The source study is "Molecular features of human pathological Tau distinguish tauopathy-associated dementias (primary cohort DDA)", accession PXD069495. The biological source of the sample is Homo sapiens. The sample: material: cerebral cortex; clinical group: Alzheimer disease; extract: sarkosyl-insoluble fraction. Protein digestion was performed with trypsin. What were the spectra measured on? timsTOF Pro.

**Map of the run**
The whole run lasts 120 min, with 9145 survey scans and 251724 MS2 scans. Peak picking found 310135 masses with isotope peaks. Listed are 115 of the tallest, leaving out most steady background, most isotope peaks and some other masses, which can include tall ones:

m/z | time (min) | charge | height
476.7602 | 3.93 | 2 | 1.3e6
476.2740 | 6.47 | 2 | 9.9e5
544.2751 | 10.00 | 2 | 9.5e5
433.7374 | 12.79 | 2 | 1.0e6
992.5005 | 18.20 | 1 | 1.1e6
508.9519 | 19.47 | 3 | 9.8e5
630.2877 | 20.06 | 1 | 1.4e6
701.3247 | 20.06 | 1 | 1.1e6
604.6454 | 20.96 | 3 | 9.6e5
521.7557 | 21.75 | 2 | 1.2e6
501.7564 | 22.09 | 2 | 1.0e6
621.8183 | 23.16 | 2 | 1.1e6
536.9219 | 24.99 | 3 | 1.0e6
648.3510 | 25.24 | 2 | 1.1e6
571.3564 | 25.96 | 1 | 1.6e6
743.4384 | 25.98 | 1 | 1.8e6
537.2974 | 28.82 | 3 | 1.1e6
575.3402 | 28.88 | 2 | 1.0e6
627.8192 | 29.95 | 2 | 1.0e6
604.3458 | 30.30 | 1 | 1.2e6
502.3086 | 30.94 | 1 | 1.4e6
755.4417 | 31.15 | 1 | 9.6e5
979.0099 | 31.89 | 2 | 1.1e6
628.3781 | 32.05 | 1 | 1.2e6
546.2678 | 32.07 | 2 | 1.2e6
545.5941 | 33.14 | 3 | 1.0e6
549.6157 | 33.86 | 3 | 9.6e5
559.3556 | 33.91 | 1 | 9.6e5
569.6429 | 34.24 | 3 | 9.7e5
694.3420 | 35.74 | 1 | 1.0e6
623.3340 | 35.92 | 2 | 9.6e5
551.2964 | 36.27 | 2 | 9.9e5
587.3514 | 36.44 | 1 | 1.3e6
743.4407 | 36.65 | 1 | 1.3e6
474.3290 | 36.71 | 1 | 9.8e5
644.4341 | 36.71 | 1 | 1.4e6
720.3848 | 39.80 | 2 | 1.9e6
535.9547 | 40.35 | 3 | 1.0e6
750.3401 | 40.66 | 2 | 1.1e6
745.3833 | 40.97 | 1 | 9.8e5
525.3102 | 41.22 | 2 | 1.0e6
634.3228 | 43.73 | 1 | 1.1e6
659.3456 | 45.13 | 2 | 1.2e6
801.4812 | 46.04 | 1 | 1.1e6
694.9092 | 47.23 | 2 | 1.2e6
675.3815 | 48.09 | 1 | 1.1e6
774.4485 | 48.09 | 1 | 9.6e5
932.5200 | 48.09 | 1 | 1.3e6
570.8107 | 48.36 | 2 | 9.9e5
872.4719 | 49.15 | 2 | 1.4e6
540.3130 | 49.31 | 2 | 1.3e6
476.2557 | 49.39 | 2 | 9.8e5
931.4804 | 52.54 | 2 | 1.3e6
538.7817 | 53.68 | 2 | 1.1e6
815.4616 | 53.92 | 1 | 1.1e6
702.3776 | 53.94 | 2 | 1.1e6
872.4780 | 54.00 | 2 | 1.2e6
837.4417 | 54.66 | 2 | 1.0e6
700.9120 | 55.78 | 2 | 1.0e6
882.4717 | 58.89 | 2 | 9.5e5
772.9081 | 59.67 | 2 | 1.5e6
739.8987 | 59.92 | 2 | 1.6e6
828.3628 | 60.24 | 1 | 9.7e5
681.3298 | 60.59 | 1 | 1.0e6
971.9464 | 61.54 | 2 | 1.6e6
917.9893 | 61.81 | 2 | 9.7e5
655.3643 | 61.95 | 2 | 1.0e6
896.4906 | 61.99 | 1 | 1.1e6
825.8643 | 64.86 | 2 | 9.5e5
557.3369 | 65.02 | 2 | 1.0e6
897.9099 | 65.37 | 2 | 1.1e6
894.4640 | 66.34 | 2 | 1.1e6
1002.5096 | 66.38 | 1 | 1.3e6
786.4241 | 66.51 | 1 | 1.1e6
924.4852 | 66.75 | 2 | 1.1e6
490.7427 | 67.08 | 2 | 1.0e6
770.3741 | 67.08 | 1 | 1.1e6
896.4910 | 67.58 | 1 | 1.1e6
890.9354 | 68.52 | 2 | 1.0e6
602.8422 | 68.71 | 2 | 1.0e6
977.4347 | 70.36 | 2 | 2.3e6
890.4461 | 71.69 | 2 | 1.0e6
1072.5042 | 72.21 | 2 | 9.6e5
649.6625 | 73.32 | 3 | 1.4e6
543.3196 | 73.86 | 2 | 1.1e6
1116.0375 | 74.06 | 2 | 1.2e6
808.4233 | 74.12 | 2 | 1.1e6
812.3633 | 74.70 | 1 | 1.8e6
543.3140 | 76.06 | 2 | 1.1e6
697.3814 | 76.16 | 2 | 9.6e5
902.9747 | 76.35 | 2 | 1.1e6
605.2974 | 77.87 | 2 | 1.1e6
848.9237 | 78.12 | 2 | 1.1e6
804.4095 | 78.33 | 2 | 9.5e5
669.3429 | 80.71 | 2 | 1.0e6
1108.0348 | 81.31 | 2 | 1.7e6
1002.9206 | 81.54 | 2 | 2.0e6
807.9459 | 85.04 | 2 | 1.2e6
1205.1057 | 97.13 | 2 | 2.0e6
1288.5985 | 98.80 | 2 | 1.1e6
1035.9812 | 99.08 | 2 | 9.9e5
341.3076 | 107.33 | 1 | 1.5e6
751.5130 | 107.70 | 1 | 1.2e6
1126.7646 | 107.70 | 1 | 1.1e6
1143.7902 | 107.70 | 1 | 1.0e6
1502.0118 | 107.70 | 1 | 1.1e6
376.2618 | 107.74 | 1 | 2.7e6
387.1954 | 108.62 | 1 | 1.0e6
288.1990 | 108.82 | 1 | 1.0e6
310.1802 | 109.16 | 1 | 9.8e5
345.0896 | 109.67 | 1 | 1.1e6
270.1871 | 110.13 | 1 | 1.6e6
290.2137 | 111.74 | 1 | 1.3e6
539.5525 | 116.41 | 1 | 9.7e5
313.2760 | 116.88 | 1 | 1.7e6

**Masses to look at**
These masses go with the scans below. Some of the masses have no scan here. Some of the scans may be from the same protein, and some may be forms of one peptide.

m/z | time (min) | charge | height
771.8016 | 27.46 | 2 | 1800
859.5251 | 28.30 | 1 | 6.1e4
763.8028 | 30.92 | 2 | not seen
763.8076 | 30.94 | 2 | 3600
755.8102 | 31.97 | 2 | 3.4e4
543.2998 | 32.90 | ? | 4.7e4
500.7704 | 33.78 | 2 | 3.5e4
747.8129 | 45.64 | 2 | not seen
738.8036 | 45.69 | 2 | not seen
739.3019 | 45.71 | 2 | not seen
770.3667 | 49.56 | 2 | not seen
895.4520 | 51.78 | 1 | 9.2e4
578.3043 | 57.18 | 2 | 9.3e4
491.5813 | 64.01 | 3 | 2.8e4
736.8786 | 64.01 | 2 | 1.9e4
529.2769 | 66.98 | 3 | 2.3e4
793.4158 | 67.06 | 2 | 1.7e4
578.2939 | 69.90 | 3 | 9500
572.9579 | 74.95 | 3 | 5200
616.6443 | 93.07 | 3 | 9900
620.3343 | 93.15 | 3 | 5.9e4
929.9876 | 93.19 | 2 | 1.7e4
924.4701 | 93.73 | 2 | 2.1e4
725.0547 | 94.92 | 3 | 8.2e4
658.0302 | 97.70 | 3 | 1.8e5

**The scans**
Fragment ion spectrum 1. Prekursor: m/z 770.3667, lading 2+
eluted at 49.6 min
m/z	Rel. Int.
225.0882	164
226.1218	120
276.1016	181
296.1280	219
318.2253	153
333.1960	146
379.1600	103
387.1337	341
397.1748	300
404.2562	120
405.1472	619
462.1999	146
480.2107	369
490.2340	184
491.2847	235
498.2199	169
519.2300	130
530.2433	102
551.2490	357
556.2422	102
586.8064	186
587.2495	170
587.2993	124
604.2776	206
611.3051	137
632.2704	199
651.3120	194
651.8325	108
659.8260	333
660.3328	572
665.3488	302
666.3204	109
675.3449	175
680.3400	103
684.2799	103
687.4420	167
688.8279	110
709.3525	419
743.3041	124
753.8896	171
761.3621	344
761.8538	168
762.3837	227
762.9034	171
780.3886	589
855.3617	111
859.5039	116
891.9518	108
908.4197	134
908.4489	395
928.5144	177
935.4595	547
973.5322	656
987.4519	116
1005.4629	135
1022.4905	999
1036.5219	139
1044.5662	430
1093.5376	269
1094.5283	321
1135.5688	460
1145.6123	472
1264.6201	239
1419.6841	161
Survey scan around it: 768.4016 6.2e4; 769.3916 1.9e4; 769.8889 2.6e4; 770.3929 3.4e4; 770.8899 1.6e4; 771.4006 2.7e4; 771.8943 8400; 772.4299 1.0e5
Assignments:
276.10 b2
387.13 b3-H2O
405.15 b3
491.28 y5
604.28 a5
632.27 b5
709.35 y6
743.30 b6-NH3
761.36 prec-H2O^2
761.85 prec-NH3^2
762.38 y7-H2O
780.39 y7
908.45 y8
1005.46 y9-NH3
1022.49 y9
1135.57 y10
1264.62 y11
Proposed sequence: C[Propionamide]TELNQAW[Dioxidation]SSLGK
How sure: very likely, 90%
From: Spectrin alpha chain, non-erythrocytic 1 (SPTAN1, Q13813)

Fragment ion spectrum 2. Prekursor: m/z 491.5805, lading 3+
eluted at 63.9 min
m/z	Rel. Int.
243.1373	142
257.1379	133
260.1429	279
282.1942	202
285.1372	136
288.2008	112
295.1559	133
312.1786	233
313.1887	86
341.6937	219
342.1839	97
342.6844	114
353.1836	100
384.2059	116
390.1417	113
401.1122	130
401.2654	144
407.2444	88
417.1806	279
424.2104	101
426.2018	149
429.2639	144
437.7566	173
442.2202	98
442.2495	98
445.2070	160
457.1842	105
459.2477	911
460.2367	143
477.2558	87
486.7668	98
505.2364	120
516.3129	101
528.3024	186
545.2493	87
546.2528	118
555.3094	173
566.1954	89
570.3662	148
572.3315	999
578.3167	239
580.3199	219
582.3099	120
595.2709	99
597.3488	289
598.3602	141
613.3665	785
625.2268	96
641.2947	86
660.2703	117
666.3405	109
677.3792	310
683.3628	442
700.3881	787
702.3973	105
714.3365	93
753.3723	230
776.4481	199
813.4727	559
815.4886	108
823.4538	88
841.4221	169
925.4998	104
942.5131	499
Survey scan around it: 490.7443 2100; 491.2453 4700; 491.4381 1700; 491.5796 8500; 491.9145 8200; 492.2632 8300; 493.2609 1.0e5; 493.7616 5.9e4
Assignments:
257.14 int(FH-CO)
285.14 int(FH)
295.16 y2-NH3
312.18 y2
342.18 y5-NH3^2
390.14 a3
401.11 b3-NH3
407.24 y6^2
417.18 int(C[Propionamide]LE)
442.22 y3-NH3
459.25 y3
528.30 y8^2
555.31 y4-NH3
572.33 y4
641.29 b10-NH3^2
660.27 b5
683.36 y5-NH3
700.39 y5
813.47 y6
925.50 y7-NH3
942.51 y7
Proposed sequence: DQC[Propionamide]LELQLFHR
How sure: near certain, 99%
From: Spectrin alpha chain, non-erythrocytic 1 (SPTAN1, Q13813)

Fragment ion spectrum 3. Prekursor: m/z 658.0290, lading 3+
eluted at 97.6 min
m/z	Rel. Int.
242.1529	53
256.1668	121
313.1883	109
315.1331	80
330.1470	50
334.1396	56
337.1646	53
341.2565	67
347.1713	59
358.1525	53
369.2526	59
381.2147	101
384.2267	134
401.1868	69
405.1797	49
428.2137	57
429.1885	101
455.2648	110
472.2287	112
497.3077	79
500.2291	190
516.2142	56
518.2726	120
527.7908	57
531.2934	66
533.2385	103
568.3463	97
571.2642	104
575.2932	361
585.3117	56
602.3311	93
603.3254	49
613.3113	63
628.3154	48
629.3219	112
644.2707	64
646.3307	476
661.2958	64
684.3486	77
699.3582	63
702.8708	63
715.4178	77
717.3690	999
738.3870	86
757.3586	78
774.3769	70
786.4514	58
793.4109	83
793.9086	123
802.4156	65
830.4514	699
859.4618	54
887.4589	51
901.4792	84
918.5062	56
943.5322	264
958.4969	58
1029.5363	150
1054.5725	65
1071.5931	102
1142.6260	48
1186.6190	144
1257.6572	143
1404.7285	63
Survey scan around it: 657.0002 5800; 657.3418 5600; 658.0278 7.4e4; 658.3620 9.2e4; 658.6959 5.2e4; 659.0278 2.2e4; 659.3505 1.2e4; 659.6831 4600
Assignments:
256.17 b3
313.19 int(ALQ)
334.14 int(FAD)
337.16 int(AAGH)
341.26 a4
347.17 int(QAF)
358.15 int(GHY)
369.25 b4
381.21 y3
384.23 int(AALQ)
405.18 int(AFAD)
428.21 int(ADQL)
429.19 int(AGHY)
497.31 b5
518.27 y4
527.79 y10-NH3^2
568.35 b6
575.29 y5
646.33 y6
702.87 y13^2
715.42 b7
717.37 y7
738.39 y14^2
786.45 b8
793.41 y15-H2O^2
793.91 y15-NH3^2
802.42 y15^2
830.45 y8
901.48 b9
943.53 y9
1029.54 b10
1054.57 y10-NH3
1071.59 y10
1142.63 b11
1186.62 y11
1257.66 y12
1404.73 y13
Proposed sequence: IAALQAFADQLIAAGHYAK
How sure: near certain, 99%
From: Spectrin alpha chain, non-erythrocytic 1 (SPTAN1, Q13813)

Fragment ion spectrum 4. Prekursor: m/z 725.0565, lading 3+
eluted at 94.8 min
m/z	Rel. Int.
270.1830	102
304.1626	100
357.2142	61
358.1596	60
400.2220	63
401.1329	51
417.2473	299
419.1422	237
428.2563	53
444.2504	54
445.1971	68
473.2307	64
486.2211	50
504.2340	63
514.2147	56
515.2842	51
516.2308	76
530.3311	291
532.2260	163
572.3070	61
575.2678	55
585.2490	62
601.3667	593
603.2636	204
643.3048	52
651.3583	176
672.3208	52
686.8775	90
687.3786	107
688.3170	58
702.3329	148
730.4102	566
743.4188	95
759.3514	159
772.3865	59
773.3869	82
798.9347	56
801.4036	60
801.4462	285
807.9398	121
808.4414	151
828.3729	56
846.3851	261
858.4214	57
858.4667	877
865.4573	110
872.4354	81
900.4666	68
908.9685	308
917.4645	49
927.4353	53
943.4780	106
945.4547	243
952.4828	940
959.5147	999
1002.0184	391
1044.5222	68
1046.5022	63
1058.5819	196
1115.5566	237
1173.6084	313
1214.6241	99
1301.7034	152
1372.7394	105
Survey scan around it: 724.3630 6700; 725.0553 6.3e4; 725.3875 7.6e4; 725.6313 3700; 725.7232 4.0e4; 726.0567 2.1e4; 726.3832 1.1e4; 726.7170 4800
Assignments:
270.18 b3
304.16 y2
357.21 b4
358.16 int(DEL)
400.22 y3-NH3
417.25 y3
419.14 int(SSDE)
444.25 b5
530.33 y4
601.37 y5
651.36 y12^2
686.88 y13^2
687.38 y13^2+i
688.32 b7
730.41 y6
743.42 y14^2
798.93 y15-H2O^2
801.40 b8
801.45 y7
807.94 y15^2
808.44 y15^2+i
858.47 y8
865.46 y16^2
872.44 b9
900.47 y17-NH3^2
908.97 y17^2
943.48 y18-H2O^2
952.48 y18^2
959.51 y9
1002.02 y19^2
1058.58 y10
1115.56 b11
1173.61 y11
1214.62 b12
1301.70 y12
1372.74 y13
Proposed sequence: GLVSSDELAKDVTGAEALLER
How sure: near certain, 99%
From: Spectrin alpha chain, non-erythrocytic 1 (SPTAN1, Q13813)

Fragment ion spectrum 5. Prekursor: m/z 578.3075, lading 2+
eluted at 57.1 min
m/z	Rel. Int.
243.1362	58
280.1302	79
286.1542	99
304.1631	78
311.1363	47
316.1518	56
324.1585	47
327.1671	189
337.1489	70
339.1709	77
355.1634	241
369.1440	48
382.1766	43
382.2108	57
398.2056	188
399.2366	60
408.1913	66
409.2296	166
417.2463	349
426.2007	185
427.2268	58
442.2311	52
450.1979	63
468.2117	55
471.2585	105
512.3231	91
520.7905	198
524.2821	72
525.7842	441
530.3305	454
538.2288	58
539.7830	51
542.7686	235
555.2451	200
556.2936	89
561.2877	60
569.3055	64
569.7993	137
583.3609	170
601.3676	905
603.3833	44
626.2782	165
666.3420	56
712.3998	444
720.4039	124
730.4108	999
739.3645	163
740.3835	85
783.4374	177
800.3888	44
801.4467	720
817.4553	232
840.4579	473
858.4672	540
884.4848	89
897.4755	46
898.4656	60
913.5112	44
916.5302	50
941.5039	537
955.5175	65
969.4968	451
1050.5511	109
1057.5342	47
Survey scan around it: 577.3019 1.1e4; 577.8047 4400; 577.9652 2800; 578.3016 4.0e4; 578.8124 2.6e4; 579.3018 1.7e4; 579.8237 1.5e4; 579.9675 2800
Compared with scan 4, the neutral mass is about 1017.55 Da lighter. Recurring here: that scan's y2, y3, y4, y5, y6, y7 and y8.
Assignments:
243.14 int(LE)
280.13 b3-H2O
286.15 y2-H2O
304.16 y2
327.17 a4
337.15 b4-H2O
355.16 b4
398.21 a5
399.24 y3-H2O
408.19 b5-H2O
417.25 y3
426.20 b5
471.26 y9^2
512.32 y4-H2O
520.79 y10^2
530.33 y4
555.25 b6
569.31 prec-H2O^2
583.36 y5-H2O
601.37 y5
626.28 b7
712.40 y6-H2O
730.41 y6
739.36 b8
783.44 y7-H2O
801.45 y7
840.46 y8-H2O
858.47 y8
941.50 y9
Proposed sequence: DVT[Dehydrated]GAEALLER
How sure: very likely, 85%
Not ruled out: anything else, long shot, 15%
From: Spectrin alpha chain, non-erythrocytic 1 (SPTAN1, Q13813)

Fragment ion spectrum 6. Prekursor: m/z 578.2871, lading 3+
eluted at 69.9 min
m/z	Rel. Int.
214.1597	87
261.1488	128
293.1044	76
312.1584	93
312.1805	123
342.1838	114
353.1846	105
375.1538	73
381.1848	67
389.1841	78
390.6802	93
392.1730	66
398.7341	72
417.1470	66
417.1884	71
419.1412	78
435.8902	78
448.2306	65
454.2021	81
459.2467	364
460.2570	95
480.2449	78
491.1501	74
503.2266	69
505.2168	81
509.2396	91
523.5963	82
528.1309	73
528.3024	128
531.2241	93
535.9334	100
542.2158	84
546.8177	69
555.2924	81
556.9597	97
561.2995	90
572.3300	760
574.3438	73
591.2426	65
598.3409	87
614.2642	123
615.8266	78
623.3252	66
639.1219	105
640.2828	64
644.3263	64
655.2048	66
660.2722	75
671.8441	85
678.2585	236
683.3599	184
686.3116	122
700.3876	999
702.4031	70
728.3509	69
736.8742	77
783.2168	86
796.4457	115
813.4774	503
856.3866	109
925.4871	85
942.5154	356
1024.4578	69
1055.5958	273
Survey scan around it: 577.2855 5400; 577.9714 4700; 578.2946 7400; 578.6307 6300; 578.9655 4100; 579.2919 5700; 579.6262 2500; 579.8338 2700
Relative to scan 2, the neutral mass is about 260.12 Da heavier. Shared peaks include that scan's y2, y3, y4, y5, y6, y7 and y8^2.
Assignments:
312.18 y2
342.18 y5-NH3^2
459.25 y3
528.30 y8^2
531.22 int(LDQC[Propionamide])
556.96 prec-CH4SO^3
572.33 y4
614.26 b5-CH4SO
678.26 b5
683.36 y5-NH3
700.39 y5
728.35 y11-NH3^2
736.87 y11^2
796.45 y6-NH3
813.48 y6
856.39 b7-CH4SO
925.49 y7-NH3
942.52 y7
1055.60 y8
Proposed sequence: M[Oxidation]LDQC[Propionamide]LELQLFHR
How sure: near certain, 99%
From: Spectrin alpha chain, non-erythrocytic 1 (SPTAN1, Q13813)

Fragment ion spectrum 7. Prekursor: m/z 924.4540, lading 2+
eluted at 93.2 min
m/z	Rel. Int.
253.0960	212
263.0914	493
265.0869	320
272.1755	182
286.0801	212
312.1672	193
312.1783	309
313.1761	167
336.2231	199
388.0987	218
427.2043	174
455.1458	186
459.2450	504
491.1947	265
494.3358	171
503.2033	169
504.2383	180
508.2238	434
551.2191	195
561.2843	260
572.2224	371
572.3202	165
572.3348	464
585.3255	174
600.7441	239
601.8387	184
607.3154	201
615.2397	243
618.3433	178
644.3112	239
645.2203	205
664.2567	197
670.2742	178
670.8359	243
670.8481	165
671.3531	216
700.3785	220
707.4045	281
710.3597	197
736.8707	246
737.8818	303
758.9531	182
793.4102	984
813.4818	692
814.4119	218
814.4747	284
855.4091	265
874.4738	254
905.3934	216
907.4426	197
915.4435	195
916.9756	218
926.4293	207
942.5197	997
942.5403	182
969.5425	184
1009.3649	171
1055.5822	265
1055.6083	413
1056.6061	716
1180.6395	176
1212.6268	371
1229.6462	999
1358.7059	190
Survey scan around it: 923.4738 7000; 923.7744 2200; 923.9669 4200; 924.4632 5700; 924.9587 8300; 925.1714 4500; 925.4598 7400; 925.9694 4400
Compared with scan 2, this peptide measures about 375.17 Da heavier. The peaks in common include scan 2's y2, y3, y4, y5, y6 and y7.
Assignments:
263.09 b2
312.18 y2
459.25 y3
491.19 b4
572.33 y4
670.85 y10-NH3^2
671.35 y10-NH3^2+i
700.38 y5
736.87 y11^2
793.41 y12^2
813.48 y6
915.44 prec-H2O^2
942.52 y7
1055.61 y8
1212.63 y9-NH3
1229.65 y9
Proposed sequence: MMLDQC[Propionamide]LELQLFHR
How sure: near certain, 99%
From: Spectrin alpha chain, non-erythrocytic 1 (SPTAN1, Q13813)

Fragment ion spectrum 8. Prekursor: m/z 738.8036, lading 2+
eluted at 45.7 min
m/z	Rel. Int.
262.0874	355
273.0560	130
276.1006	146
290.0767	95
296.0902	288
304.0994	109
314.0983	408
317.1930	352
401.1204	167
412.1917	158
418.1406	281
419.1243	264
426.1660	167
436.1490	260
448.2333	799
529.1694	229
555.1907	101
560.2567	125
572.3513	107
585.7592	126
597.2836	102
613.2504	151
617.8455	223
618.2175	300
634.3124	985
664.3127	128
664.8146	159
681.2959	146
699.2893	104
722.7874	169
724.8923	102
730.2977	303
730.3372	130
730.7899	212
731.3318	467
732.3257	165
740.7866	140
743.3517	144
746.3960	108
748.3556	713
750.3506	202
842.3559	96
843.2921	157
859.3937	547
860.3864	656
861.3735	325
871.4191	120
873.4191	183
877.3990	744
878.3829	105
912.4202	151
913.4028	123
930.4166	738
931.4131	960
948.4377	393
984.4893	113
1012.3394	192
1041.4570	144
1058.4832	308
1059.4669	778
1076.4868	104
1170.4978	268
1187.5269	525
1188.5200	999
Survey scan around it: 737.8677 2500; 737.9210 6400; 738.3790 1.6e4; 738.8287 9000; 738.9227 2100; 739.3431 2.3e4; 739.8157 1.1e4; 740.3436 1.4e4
Assignments: none
Proposed sequence: unassigned

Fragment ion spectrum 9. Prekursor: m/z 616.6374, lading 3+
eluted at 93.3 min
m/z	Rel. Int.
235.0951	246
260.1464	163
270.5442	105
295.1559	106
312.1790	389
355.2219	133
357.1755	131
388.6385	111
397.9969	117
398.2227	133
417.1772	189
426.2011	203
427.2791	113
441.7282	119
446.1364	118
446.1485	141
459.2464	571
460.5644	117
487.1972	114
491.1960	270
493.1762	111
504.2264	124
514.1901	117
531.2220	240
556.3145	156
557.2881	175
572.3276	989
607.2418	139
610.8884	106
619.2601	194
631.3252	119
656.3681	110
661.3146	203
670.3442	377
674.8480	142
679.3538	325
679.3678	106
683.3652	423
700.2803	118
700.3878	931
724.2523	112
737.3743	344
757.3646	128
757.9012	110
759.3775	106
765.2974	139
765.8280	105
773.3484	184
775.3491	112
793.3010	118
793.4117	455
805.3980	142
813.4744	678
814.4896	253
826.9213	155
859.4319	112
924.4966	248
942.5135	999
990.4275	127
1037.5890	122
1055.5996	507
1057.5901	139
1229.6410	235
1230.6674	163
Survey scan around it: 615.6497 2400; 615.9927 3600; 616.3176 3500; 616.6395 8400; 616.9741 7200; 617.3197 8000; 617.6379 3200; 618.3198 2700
Same neutral mass as scan 7, at another charge and at about the same time. Recurring here: that scan's y3, y4, y5, y6, y7, y8, y9 and y12^2.
Assignments:
235.10 a2
295.16 y2-NH3
312.18 y2
357.18 int(LDQ)
417.18 int(C[Propionamide]LE)
459.25 y3
491.20 b4
531.22 int(LDQC[Propionamide])
572.33 y4
619.26 b5
670.34 y10-H2O^2
679.35 y10^2
683.37 y5-NH3
700.39 y5
793.30 b6
793.41 y12^2
813.47 y6
924.50 y7-H2O
942.51 y7
1037.59 y8-H2O
1055.60 y8
1229.64 y9
Proposed sequence: MMLDQC[Propionamide]LELQLFHR
How sure: near certain, 99%
From: Spectrin alpha chain, non-erythrocytic 1 (SPTAN1, Q13813)

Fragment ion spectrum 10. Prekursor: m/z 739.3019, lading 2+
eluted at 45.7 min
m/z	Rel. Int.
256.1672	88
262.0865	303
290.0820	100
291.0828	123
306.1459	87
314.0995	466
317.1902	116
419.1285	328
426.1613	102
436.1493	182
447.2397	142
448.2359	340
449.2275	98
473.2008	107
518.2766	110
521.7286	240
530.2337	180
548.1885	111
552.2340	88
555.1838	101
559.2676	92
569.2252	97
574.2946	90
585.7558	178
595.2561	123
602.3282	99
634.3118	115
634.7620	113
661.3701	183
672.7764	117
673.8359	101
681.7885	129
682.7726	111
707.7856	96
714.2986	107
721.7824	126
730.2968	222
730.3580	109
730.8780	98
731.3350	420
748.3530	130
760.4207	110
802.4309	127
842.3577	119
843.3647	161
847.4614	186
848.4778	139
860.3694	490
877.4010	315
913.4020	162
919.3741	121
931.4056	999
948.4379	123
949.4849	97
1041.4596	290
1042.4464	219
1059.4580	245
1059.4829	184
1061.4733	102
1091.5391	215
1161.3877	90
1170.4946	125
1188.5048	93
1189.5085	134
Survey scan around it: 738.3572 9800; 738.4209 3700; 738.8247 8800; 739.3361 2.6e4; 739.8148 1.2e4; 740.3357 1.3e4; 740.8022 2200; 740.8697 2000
Assignments: none
Proposed sequence: no peptide assigned

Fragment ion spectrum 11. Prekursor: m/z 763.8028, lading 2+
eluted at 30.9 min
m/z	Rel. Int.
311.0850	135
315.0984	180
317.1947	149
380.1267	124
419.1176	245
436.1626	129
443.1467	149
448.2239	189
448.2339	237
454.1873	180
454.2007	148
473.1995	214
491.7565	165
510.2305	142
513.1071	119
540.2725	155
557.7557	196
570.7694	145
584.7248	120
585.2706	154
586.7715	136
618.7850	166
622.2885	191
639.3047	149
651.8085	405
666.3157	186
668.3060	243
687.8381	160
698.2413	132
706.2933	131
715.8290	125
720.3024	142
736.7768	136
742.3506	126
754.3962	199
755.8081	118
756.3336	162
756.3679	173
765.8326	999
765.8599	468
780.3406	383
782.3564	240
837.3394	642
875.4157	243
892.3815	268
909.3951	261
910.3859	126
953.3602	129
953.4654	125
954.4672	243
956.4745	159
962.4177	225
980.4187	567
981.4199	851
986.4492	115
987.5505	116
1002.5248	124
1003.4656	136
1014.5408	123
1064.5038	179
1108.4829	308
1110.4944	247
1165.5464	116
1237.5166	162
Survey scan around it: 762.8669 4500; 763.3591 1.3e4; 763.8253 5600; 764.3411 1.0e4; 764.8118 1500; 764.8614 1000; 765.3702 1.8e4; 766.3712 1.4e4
Assignments:
317.19 y3
419.12 b3
448.23 y4
666.32 y5
706.29 y11^2
780.34 y6
909.40 y7
962.42 y8-H2O
980.42 y8
1108.48 y9
1237.52 y10
Proposed sequence: DC[Propionamide]EQAENW[Dioxidation]MAAR
How sure: very likely, 85%
Not ruled out: anything else, long shot, 15%
From: Spectrin alpha chain, non-erythrocytic 1 (SPTAN1, Q13813)

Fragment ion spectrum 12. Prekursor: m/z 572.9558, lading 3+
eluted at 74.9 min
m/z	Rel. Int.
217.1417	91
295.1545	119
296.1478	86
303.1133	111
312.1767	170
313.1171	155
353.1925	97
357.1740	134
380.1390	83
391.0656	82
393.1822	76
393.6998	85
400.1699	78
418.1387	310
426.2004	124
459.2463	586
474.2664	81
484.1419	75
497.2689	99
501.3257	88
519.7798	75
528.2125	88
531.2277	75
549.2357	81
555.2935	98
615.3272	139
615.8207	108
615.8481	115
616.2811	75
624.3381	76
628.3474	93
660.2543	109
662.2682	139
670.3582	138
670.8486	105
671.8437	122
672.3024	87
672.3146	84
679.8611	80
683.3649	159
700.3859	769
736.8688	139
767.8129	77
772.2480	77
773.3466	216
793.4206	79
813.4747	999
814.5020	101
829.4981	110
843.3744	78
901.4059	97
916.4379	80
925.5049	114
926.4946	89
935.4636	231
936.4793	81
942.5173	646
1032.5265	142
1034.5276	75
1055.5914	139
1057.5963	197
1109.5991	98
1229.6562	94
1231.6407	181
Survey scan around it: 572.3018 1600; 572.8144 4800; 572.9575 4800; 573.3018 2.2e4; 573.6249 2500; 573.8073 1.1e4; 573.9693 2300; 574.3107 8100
Against scan 6, this peptide measures about 15.99 Da lighter. Shared peaks include scan 6's y2, y3, y5, y6, y7, y8 and y11^2. Shifted by that mass: scan 6's b5 to 662.27.
Assignments:
295.15 y2-NH3
303.11 int(QC[Propionamide])
312.18 y2
418.14 int(DQC[Propionamide])
459.25 y3
519.78 y8-NH3^2
531.23 int(LDQC[Propionamide])
555.29 y4-NH3
615.33 y9^2
662.27 b5
670.36 y10-H2O^2
670.85 y10-NH3^2
683.36 y5-NH3
700.39 y5
736.87 y11^2
793.42 y12^2
813.47 y6
925.50 y7-NH3
942.52 y7
1055.59 y8
1229.66 y9
Proposed sequence: MLDQC[Propionamide]LELQLFHR
How sure: near certain, 99%
From: Spectrin alpha chain, non-erythrocytic 1 (SPTAN1, Q13813)

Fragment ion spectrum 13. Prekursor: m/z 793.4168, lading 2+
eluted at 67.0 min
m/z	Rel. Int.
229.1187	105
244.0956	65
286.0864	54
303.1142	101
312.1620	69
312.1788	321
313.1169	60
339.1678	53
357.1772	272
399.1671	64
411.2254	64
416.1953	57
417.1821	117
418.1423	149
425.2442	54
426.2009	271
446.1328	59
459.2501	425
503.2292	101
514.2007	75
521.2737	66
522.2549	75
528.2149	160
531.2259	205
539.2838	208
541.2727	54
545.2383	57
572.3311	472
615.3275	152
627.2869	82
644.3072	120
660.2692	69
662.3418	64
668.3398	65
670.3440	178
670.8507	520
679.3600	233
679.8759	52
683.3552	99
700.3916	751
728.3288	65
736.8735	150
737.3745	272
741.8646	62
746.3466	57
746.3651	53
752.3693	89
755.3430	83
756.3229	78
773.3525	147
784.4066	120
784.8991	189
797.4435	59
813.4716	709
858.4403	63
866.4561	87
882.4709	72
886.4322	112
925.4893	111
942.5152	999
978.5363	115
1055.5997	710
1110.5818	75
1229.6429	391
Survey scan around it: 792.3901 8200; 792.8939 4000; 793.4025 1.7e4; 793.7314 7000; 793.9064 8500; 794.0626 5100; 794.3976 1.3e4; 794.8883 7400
Against scan 2, the neutral mass is about 113.10 Da heavier. The peaks in common include scan 2's y2, y3, y4, y5, y6 and y7. Shifted by that mass: that scan's b5 to 773.35 (b6 here).
Assignments:
229.12 b2
303.11 int(QC[Propionamide])
312.18 y2
339.17 b3-H2O
357.18 b3
399.17 int(C[Propionamide]LE-H2O)
416.20 int(QC[Propionamide]L)
417.18 int(C[Propionamide]LE)
418.14 int(DQC[Propionamide])
459.25 y3
503.23 a4
514.20 b4-NH3
531.23 b4
545.24 int(QC[Propionamide]LE)
572.33 y4
615.33 y9^2
627.29 b5-NH3
644.31 b5
670.34 y10-H2O^2
670.85 y10-NH3^2
679.36 y10^2
683.36 y5-NH3
700.39 y5
736.87 y11^2
755.34 b6-H2O
756.32 b6-NH3
773.35 b6
784.41 prec-H2O^2
784.90 prec-NH3^2
813.47 y6
858.44 a7
886.43 b7
925.49 y7-NH3
942.52 y7
1055.60 y8
1229.64 y9
Proposed sequence: LDQC[Propionamide]LELQLFHR
How sure: near certain, 99%
From: Spectrin alpha chain, non-erythrocytic 1 (SPTAN1, Q13813)

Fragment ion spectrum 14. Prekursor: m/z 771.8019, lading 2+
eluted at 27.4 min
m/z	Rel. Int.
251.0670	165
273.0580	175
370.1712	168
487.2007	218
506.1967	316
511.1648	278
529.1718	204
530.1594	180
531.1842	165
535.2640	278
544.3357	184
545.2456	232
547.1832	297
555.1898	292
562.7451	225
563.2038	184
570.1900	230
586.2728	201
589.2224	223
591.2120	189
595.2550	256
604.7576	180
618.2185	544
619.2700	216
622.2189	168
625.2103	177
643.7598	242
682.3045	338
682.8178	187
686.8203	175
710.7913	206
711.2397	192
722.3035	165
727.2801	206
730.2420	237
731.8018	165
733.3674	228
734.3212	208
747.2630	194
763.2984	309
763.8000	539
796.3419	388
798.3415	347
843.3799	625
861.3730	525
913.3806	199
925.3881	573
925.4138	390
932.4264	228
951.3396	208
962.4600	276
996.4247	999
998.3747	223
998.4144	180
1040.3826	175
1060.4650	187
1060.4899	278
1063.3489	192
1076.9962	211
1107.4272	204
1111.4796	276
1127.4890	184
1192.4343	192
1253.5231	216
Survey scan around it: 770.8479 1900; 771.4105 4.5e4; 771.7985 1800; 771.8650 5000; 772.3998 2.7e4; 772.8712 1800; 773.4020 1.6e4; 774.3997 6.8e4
Against scan 11, the neutral mass is about 16.00 Da heavier. Shifted by that mass: scan 11's y5 to 682.30, y6 to 796.34, y7 to 925.39, y8 to 996.42, y10 to 1253.52.
Assignments:
529.17 b4-H2O
530.16 b4-NH3
547.18 b4
562.75 y9^2
618.22 b5
682.30 y5
730.24 b6-NH3
747.26 b6
796.34 y6
925.39 y7
932.43 y8-CH4SO
996.42 y8
1060.49 y9-CH4SO
1253.52 y10
Proposed sequence: DC[Propionamide]EQAENW[Dioxidation]M[Oxidation]AAR
How sure: very likely, 85%
Not ruled out: anything else, long shot, 15%
From: Spectrin alpha chain, non-erythrocytic 1 (SPTAN1, Q13813)

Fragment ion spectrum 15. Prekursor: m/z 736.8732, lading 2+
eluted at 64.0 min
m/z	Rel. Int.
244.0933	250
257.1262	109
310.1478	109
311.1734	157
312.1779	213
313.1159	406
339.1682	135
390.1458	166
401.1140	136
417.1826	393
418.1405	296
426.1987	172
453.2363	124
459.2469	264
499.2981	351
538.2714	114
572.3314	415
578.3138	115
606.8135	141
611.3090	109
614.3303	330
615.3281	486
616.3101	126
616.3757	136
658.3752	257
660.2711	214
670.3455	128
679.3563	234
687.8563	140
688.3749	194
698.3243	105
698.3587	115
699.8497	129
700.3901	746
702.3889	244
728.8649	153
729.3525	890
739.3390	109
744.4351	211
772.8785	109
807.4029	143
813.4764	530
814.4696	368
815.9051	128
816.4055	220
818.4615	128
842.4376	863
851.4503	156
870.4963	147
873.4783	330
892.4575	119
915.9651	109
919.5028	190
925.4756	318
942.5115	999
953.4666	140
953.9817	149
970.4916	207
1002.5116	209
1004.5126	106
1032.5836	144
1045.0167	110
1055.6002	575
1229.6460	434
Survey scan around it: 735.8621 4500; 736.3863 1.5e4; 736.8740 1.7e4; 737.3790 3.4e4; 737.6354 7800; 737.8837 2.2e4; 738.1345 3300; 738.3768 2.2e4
The same neutral mass as scan 2, in a different charge state and at about the same time. Shared peaks include that scan's b5, y2, y3, y4, y5, y6 and y7.
Assignments:
244.09 b2
312.18 y2
390.15 a3
401.11 b3-NH3
417.18 int(C[Propionamide]LE)
418.14 b3
459.25 y3
572.33 y4
606.81 y9-NH3^2
615.33 y9^2
660.27 b5
670.35 y10-H2O^2
679.36 y10^2
700.39 y5
813.48 y6
942.51 y7
1055.60 y8
1229.65 y9
Proposed sequence: DQC[Propionamide]LELQLFHR
How sure: near certain, 99%
From: Spectrin alpha chain, non-erythrocytic 1 (SPTAN1, Q13813)

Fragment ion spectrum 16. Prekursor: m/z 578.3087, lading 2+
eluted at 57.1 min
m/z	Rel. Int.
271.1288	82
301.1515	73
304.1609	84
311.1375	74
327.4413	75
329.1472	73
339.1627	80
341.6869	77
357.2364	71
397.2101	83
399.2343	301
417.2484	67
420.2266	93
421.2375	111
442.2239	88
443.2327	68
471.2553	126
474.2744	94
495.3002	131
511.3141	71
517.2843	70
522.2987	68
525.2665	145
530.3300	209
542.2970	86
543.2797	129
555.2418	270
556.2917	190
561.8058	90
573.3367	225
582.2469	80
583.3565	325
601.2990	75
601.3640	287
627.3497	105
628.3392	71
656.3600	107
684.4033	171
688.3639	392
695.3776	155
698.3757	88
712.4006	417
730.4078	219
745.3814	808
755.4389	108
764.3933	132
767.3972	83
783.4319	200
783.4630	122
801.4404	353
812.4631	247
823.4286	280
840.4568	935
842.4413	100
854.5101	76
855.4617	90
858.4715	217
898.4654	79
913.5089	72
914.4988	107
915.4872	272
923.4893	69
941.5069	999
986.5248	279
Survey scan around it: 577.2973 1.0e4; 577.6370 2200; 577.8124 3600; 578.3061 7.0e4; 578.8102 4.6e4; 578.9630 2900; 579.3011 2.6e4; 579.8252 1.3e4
Assignments: none
Proposed sequence: no peptide assigned

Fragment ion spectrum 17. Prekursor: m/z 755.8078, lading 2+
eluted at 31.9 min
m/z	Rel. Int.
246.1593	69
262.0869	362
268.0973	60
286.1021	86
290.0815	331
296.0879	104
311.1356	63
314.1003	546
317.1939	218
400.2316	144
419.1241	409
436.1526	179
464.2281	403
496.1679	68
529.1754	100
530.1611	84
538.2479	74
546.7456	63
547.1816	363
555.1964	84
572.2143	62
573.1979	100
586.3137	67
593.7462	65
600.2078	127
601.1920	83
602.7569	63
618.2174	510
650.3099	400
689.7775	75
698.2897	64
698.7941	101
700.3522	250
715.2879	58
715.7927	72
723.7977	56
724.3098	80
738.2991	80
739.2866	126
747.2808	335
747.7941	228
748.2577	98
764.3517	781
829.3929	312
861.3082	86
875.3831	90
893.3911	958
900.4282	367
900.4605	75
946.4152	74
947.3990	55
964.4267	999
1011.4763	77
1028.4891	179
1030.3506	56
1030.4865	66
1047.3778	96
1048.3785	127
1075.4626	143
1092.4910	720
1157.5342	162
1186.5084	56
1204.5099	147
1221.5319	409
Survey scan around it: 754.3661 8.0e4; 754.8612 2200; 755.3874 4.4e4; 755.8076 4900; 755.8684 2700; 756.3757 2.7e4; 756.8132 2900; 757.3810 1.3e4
Against scan 14, this peptide measures about 31.99 Da lighter. Shared peaks include scan 14's b4 and b5. Shifted by that mass, divided by the ion's charge: that scan's y5 to 650.31, y6 to 764.35, y7 to 893.39, y8 to 964.43, y9^2 to 546.75.
Assignments:
246.16 y2
262.09 a2
290.08 b2
317.19 y3
400.23 y4-CH4SO
419.12 b3
464.23 y4
529.18 b4-H2O
530.16 b4-NH3
546.75 y9^2
547.18 b4
586.31 y5-CH4SO
600.21 b5-H2O
601.19 b5-NH3
602.76 y10-NH3^2
618.22 b5
650.31 y5
689.78 y11-NH3^2
698.29 y11^2
698.79 y11^2+i
700.35 y6-CH4SO
747.28 prec-NH3^2
764.35 y6
829.39 y7-CH4SO
861.31 b7
875.38 y7-H2O
893.39 y7
900.43 y8-CH4SO
946.42 y8-H2O
947.40 y8-NH3
964.43 y8
1028.49 y9-CH4SO
1030.35 b8-NH3
1047.38 b8
1075.46 y9-NH3
1092.49 y9
1157.53 y10-CH4SO
1204.51 y10-NH3
1221.53 y10
Proposed sequence: DC[Propionamide]EQAENWM[Oxidation]AAR
How sure: near certain, 99%
From: Spectrin alpha chain, non-erythrocytic 1 (SPTAN1, Q13813)

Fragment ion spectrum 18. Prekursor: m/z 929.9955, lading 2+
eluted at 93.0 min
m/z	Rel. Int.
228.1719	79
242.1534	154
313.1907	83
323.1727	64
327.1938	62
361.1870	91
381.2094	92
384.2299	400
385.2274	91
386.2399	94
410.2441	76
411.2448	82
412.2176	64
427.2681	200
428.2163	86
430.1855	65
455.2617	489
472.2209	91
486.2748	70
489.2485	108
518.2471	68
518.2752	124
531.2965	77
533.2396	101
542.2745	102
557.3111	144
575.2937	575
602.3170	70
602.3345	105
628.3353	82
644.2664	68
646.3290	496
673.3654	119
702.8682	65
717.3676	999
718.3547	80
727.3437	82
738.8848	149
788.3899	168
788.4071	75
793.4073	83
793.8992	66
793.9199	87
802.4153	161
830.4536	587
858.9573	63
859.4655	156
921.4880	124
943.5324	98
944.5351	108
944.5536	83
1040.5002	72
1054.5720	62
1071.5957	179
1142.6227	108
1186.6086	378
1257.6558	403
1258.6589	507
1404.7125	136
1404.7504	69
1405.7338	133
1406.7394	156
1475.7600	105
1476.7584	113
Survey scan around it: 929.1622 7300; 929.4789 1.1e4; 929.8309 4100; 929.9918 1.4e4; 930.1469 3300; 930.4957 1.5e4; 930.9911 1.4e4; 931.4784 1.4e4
Against scan 3, this peptide measures about 113.09 Da lighter. Shared peaks include scan 3's y8, y9, y10, y11, y12, y13, y13^2 and y15^2. Shifted by that mass: scan 3's b6 to 455.26 (b5 here), b7 to 602.33 (b6 here), b8 to 673.37 (b7 here), b9 to 788.39 (b8 here).
Assignments:
228.17 a3
381.21 y3
384.23 b4
427.27 a5
428.22 int(ADQL)
455.26 b5
518.28 y4
575.29 y5
602.33 b6
646.33 y6
673.37 b7
702.87 y13^2
717.37 y7
788.39 b8
793.41 y15-H2O^2
793.90 y15-NH3^2
802.42 y15^2
830.45 y8
858.96 y16^2
921.49 prec-NH3^2
943.53 y9
944.54 y9+i
1054.57 y10-NH3
1071.60 y10
1142.62 b11
1186.61 y11
1257.66 y12
1258.66 y12+i
1404.71 y13
1475.76 y14
1476.76 y14+i
Proposed sequence: AALQAFADQLIAAGHYAK
How sure: near certain, 99%
From: Spectrin alpha chain, non-erythrocytic 1 (SPTAN1, Q13813)

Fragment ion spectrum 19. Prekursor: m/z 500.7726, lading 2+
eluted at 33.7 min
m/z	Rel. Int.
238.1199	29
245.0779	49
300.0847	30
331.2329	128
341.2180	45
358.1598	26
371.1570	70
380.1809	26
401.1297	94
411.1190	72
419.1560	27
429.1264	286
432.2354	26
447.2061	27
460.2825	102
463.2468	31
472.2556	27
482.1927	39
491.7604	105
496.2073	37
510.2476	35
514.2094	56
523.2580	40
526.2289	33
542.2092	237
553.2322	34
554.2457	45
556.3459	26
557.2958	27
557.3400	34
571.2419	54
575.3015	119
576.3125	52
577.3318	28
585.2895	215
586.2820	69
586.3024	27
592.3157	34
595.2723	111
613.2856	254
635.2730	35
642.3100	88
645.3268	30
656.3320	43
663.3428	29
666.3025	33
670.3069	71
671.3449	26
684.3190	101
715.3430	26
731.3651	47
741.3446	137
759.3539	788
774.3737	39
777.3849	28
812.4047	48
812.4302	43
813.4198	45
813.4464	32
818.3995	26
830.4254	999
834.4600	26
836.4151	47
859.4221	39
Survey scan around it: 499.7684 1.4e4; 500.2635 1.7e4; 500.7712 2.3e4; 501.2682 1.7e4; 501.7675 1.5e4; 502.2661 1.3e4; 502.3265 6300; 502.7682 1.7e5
Assignments:
331.23 y3
358.16 int(DEL)
371.16 int(VS[Dehydrated]SD)
401.13 int(S[Dehydrated]SDE)
460.28 y4
463.25 y9-H2O^2
472.26 y9^2
491.76 prec-H2O^2
523.26 b6-H2O
557.30 y5-H2O
575.30 y5
642.31 a7
670.31 b7
731.37 y7
812.40 y8-H2O
830.43 y8
836.42 b9-H2O
Proposed sequence: GLVS[Dehydrated]SDELAK
How sure: toss-up, 40%
Not ruled out: GLVSS[Dehydrated]DELAK, toss-up, 40%; GLVSSD[Dehydrated]ELAK, long shot, 5%
From: Spectrin alpha chain, non-erythrocytic 1 (SPTAN1, Q13813)

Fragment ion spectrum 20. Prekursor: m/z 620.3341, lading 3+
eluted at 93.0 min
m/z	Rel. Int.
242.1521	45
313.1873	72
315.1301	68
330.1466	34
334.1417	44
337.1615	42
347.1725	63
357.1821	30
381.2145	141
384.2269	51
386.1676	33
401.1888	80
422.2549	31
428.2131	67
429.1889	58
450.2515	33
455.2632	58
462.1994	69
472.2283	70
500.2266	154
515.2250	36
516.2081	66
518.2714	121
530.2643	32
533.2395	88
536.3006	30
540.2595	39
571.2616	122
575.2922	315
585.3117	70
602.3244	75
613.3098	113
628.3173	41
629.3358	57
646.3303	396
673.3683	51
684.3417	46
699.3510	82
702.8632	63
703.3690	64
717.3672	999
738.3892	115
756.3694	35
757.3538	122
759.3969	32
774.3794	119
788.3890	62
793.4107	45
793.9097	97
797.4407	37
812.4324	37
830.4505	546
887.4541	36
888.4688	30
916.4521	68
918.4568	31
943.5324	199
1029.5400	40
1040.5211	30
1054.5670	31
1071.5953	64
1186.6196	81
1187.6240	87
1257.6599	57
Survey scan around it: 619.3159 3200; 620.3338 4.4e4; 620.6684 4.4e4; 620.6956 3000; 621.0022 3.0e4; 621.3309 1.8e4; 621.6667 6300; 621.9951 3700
Same neutral mass as scan 18, in a different charge state and at about the same time. Recurring here: scan 18's y6, y7, y8, y9, y10, y11, y12 and y13^2.
Assignments:
242.15 int(LQ)
313.19 int(ALQ)
315.13 int(ADQ)
334.14 int(FAD)
337.16 int(AAGH)
347.17 int(QAF)
381.21 y3
384.23 b4
428.21 int(ADQL)
429.19 int(AGHY)
455.26 b5
462.20 int(FADQ)
518.27 y4
536.30 y10^2
575.29 y5
585.31 b6-NH3
602.32 b6
629.34 y12^2
646.33 y6
673.37 b7
702.86 y13^2
703.37 y13^2+i
717.37 y7
738.39 y14^2
788.39 b8
793.41 y15-H2O^2
793.91 y15-NH3^2
812.43 b16-H2O^2
830.45 y8
916.45 b9
943.53 y9
1029.54 b10
1054.57 y10-NH3
1071.60 y10
1186.62 y11
1187.62 y11+i
1257.66 y12
Proposed sequence: AALQAFADQLIAAGHYAK
How sure: near certain, 99%
From: Spectrin alpha chain, non-erythrocytic 1 (SPTAN1, Q13813)

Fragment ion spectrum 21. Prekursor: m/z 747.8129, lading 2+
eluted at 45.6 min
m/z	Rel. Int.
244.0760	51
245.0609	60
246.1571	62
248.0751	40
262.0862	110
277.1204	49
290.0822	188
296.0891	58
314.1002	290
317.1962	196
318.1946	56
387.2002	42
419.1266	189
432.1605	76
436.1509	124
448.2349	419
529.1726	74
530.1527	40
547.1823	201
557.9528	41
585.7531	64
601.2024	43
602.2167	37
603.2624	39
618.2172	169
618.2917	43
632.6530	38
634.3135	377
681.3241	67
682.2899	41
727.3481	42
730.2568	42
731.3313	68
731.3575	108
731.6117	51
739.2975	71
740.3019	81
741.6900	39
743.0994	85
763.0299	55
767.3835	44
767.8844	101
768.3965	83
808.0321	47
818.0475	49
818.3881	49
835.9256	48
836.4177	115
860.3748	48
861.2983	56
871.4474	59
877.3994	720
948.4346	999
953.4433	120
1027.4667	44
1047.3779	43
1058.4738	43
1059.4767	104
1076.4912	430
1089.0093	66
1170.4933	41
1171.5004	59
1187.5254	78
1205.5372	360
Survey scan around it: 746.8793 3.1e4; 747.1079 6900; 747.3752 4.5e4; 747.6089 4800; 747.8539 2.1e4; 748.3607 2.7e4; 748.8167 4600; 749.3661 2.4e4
Relative to scan 17, this peptide measures about 15.99 Da lighter. Shared peaks include scan 17's b2, b3, b4, b5, b7, b8, y2 and y3. Moved by the same mass: that scan's y4 to 448.23, y5 to 634.31, y7 to 877.40, y8 to 948.43, y9 to 1076.49.
Assignments:
246.16 y2
262.09 a2
290.08 b2
317.20 y3
419.13 b3
448.23 y4
529.17 b4-H2O
530.15 b4-NH3
547.18 b4
601.20 b5-NH3
603.26 y10^2
618.22 b5
634.31 y5
731.33 y6-NH3
739.30 prec-NH3^2
860.37 y7-NH3
861.30 b7
877.40 y7
948.43 y8
1047.38 b8
1058.47 y9-H2O
1059.48 y9-NH3
1076.49 y9
1187.53 y10-H2O
1205.54 y10
Proposed sequence: DC[Propionamide]EQAENWMAAR
How sure: near certain, 99%
From: Spectrin alpha chain, non-erythrocytic 1 (SPTAN1, Q13813)

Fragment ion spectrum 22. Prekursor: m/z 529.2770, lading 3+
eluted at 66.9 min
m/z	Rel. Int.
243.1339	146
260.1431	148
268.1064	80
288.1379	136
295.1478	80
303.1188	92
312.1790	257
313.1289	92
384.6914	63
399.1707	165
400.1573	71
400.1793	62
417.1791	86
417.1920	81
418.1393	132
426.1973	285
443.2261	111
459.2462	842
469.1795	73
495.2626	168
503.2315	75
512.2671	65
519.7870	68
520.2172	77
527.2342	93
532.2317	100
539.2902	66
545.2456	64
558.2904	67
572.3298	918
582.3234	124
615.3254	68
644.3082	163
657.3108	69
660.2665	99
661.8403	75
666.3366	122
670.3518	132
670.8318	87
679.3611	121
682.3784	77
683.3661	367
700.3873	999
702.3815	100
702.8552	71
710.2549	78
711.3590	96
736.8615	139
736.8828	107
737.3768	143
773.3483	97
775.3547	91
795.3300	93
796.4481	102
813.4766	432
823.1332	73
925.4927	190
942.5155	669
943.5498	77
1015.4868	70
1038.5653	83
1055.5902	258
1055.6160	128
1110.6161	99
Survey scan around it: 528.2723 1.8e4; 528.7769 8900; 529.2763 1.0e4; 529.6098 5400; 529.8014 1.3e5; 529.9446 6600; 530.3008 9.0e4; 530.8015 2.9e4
The same neutral mass as scan 13, at another charge and at about the same time. Shared peaks include that scan's y4, y5, y6, y7, y8, y9^2, y10^2 and y11^2.
Assignments:
243.13 int(LE)
260.14 int(C[Propionamide]L-CO)
288.14 int(C[Propionamide]L)
295.15 y2-NH3
312.18 y2
399.17 int(C[Propionamide]LE-H2O)
417.18 int(C[Propionamide]LE)
418.14 int(DQC[Propionamide])
459.25 y3
519.79 y8-NH3^2
572.33 y4
615.33 y9^2
644.31 b5
670.35 y10-H2O^2
679.36 y10^2
683.37 y5-NH3
700.39 y5
736.86 y11^2
773.35 b6
796.45 y6-NH3
813.48 y6
925.49 y7-NH3
942.52 y7
1038.57 y8-NH3
1055.59 y8
Proposed sequence: LDQC[Propionamide]LELQLFHR
How sure: near certain, 99%
From: Spectrin alpha chain, non-erythrocytic 1 (SPTAN1, Q13813)

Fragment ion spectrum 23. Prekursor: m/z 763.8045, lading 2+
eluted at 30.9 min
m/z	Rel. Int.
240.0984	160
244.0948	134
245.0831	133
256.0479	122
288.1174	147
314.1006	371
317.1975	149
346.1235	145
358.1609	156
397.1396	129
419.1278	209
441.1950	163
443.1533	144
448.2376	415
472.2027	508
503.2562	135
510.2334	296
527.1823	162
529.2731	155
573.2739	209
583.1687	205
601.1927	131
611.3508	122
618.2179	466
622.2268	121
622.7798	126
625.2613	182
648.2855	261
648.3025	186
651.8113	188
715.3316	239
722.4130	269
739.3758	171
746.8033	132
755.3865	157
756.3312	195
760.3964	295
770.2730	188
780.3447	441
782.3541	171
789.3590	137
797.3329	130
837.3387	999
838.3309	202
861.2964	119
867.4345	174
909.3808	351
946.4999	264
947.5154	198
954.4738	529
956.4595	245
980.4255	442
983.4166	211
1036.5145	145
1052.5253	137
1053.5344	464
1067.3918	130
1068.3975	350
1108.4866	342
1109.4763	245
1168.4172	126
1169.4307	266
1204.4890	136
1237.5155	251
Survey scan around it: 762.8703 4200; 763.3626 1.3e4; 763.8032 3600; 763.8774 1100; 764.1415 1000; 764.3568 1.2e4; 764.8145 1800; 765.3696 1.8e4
The same precursor as scan 11 and at about the same time. The peaks in common include that scan's b3, y3, y4, y6, y7, y8, y9 and y10.
Assignments:
317.20 y3
419.13 b3
448.24 y4
601.19 b5-NH3
618.22 b5
780.34 y6
861.30 b7
909.38 y7
980.43 y8
1108.49 y9
1237.52 y10
Proposed sequence: DC[Propionamide]EQAENW[Dioxidation]MAAR
How sure: very likely, 90%
From: Spectrin alpha chain, non-erythrocytic 1 (SPTAN1, Q13813)

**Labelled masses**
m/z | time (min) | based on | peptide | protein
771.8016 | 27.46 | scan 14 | DC[Propionamide]EQAENW[Dioxidation]M[Oxidation]AAR | SPTAN1
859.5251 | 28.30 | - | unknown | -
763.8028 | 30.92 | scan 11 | DC[Propionamide]EQAENW[Dioxidation]MAAR | SPTAN1
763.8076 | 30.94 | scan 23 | DC[Propionamide]EQAENW[Dioxidation]MAAR | SPTAN1
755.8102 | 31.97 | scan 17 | DC[Propionamide]EQAENWM[Oxidation]AAR | SPTAN1
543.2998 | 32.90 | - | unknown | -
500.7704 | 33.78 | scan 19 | GLVS[Dehydrated]SDELAK (site uncertain) | SPTAN1
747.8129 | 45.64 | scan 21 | DC[Propionamide]EQAENWMAAR | SPTAN1
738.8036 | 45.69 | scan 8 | unknown | -
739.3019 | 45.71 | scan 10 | unknown | -
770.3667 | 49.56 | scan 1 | C[Propionamide]TELNQAW[Dioxidation]SSLGK | SPTAN1
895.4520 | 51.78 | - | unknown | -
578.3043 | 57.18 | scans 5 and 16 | DVT[Dehydrated]GAEALLER | SPTAN1
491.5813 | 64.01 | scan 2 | DQC[Propionamide]LELQLFHR | SPTAN1
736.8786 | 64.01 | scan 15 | DQC[Propionamide]LELQLFHR | SPTAN1
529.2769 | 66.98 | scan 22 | LDQC[Propionamide]LELQLFHR | SPTAN1
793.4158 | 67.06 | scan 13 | LDQC[Propionamide]LELQLFHR | SPTAN1
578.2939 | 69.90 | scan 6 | M[Oxidation]LDQC[Propionamide]LELQLFHR | SPTAN1
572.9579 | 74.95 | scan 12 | MLDQC[Propionamide]LELQLFHR | SPTAN1
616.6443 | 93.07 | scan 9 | MMLDQC[Propionamide]LELQLFHR | SPTAN1
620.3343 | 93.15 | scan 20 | AALQAFADQLIAAGHYAK | SPTAN1
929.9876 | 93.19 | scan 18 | AALQAFADQLIAAGHYAK | SPTAN1
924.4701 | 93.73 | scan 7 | MMLDQC[Propionamide]LELQLFHR | SPTAN1
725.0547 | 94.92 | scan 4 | GLVSSDELAKDVTGAEALLER | SPTAN1
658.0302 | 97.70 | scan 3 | IAALQAFADQLIAAGHYAK | SPTAN1

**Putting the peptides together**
- Scans 1, 2, 3, 4, 5, 6, 7, 9, 11, 12, 13, 14, 15, 17, 18, 19, 20, 21, 22 and 23: 11 peptides of Spectrin alpha chain, non-erythrocytic 1 (SPTAN1, Q13813). These scans cover residues 1314-1326, 1360-1380, 1439-1464 and 1501-1519 of its 2472 residues.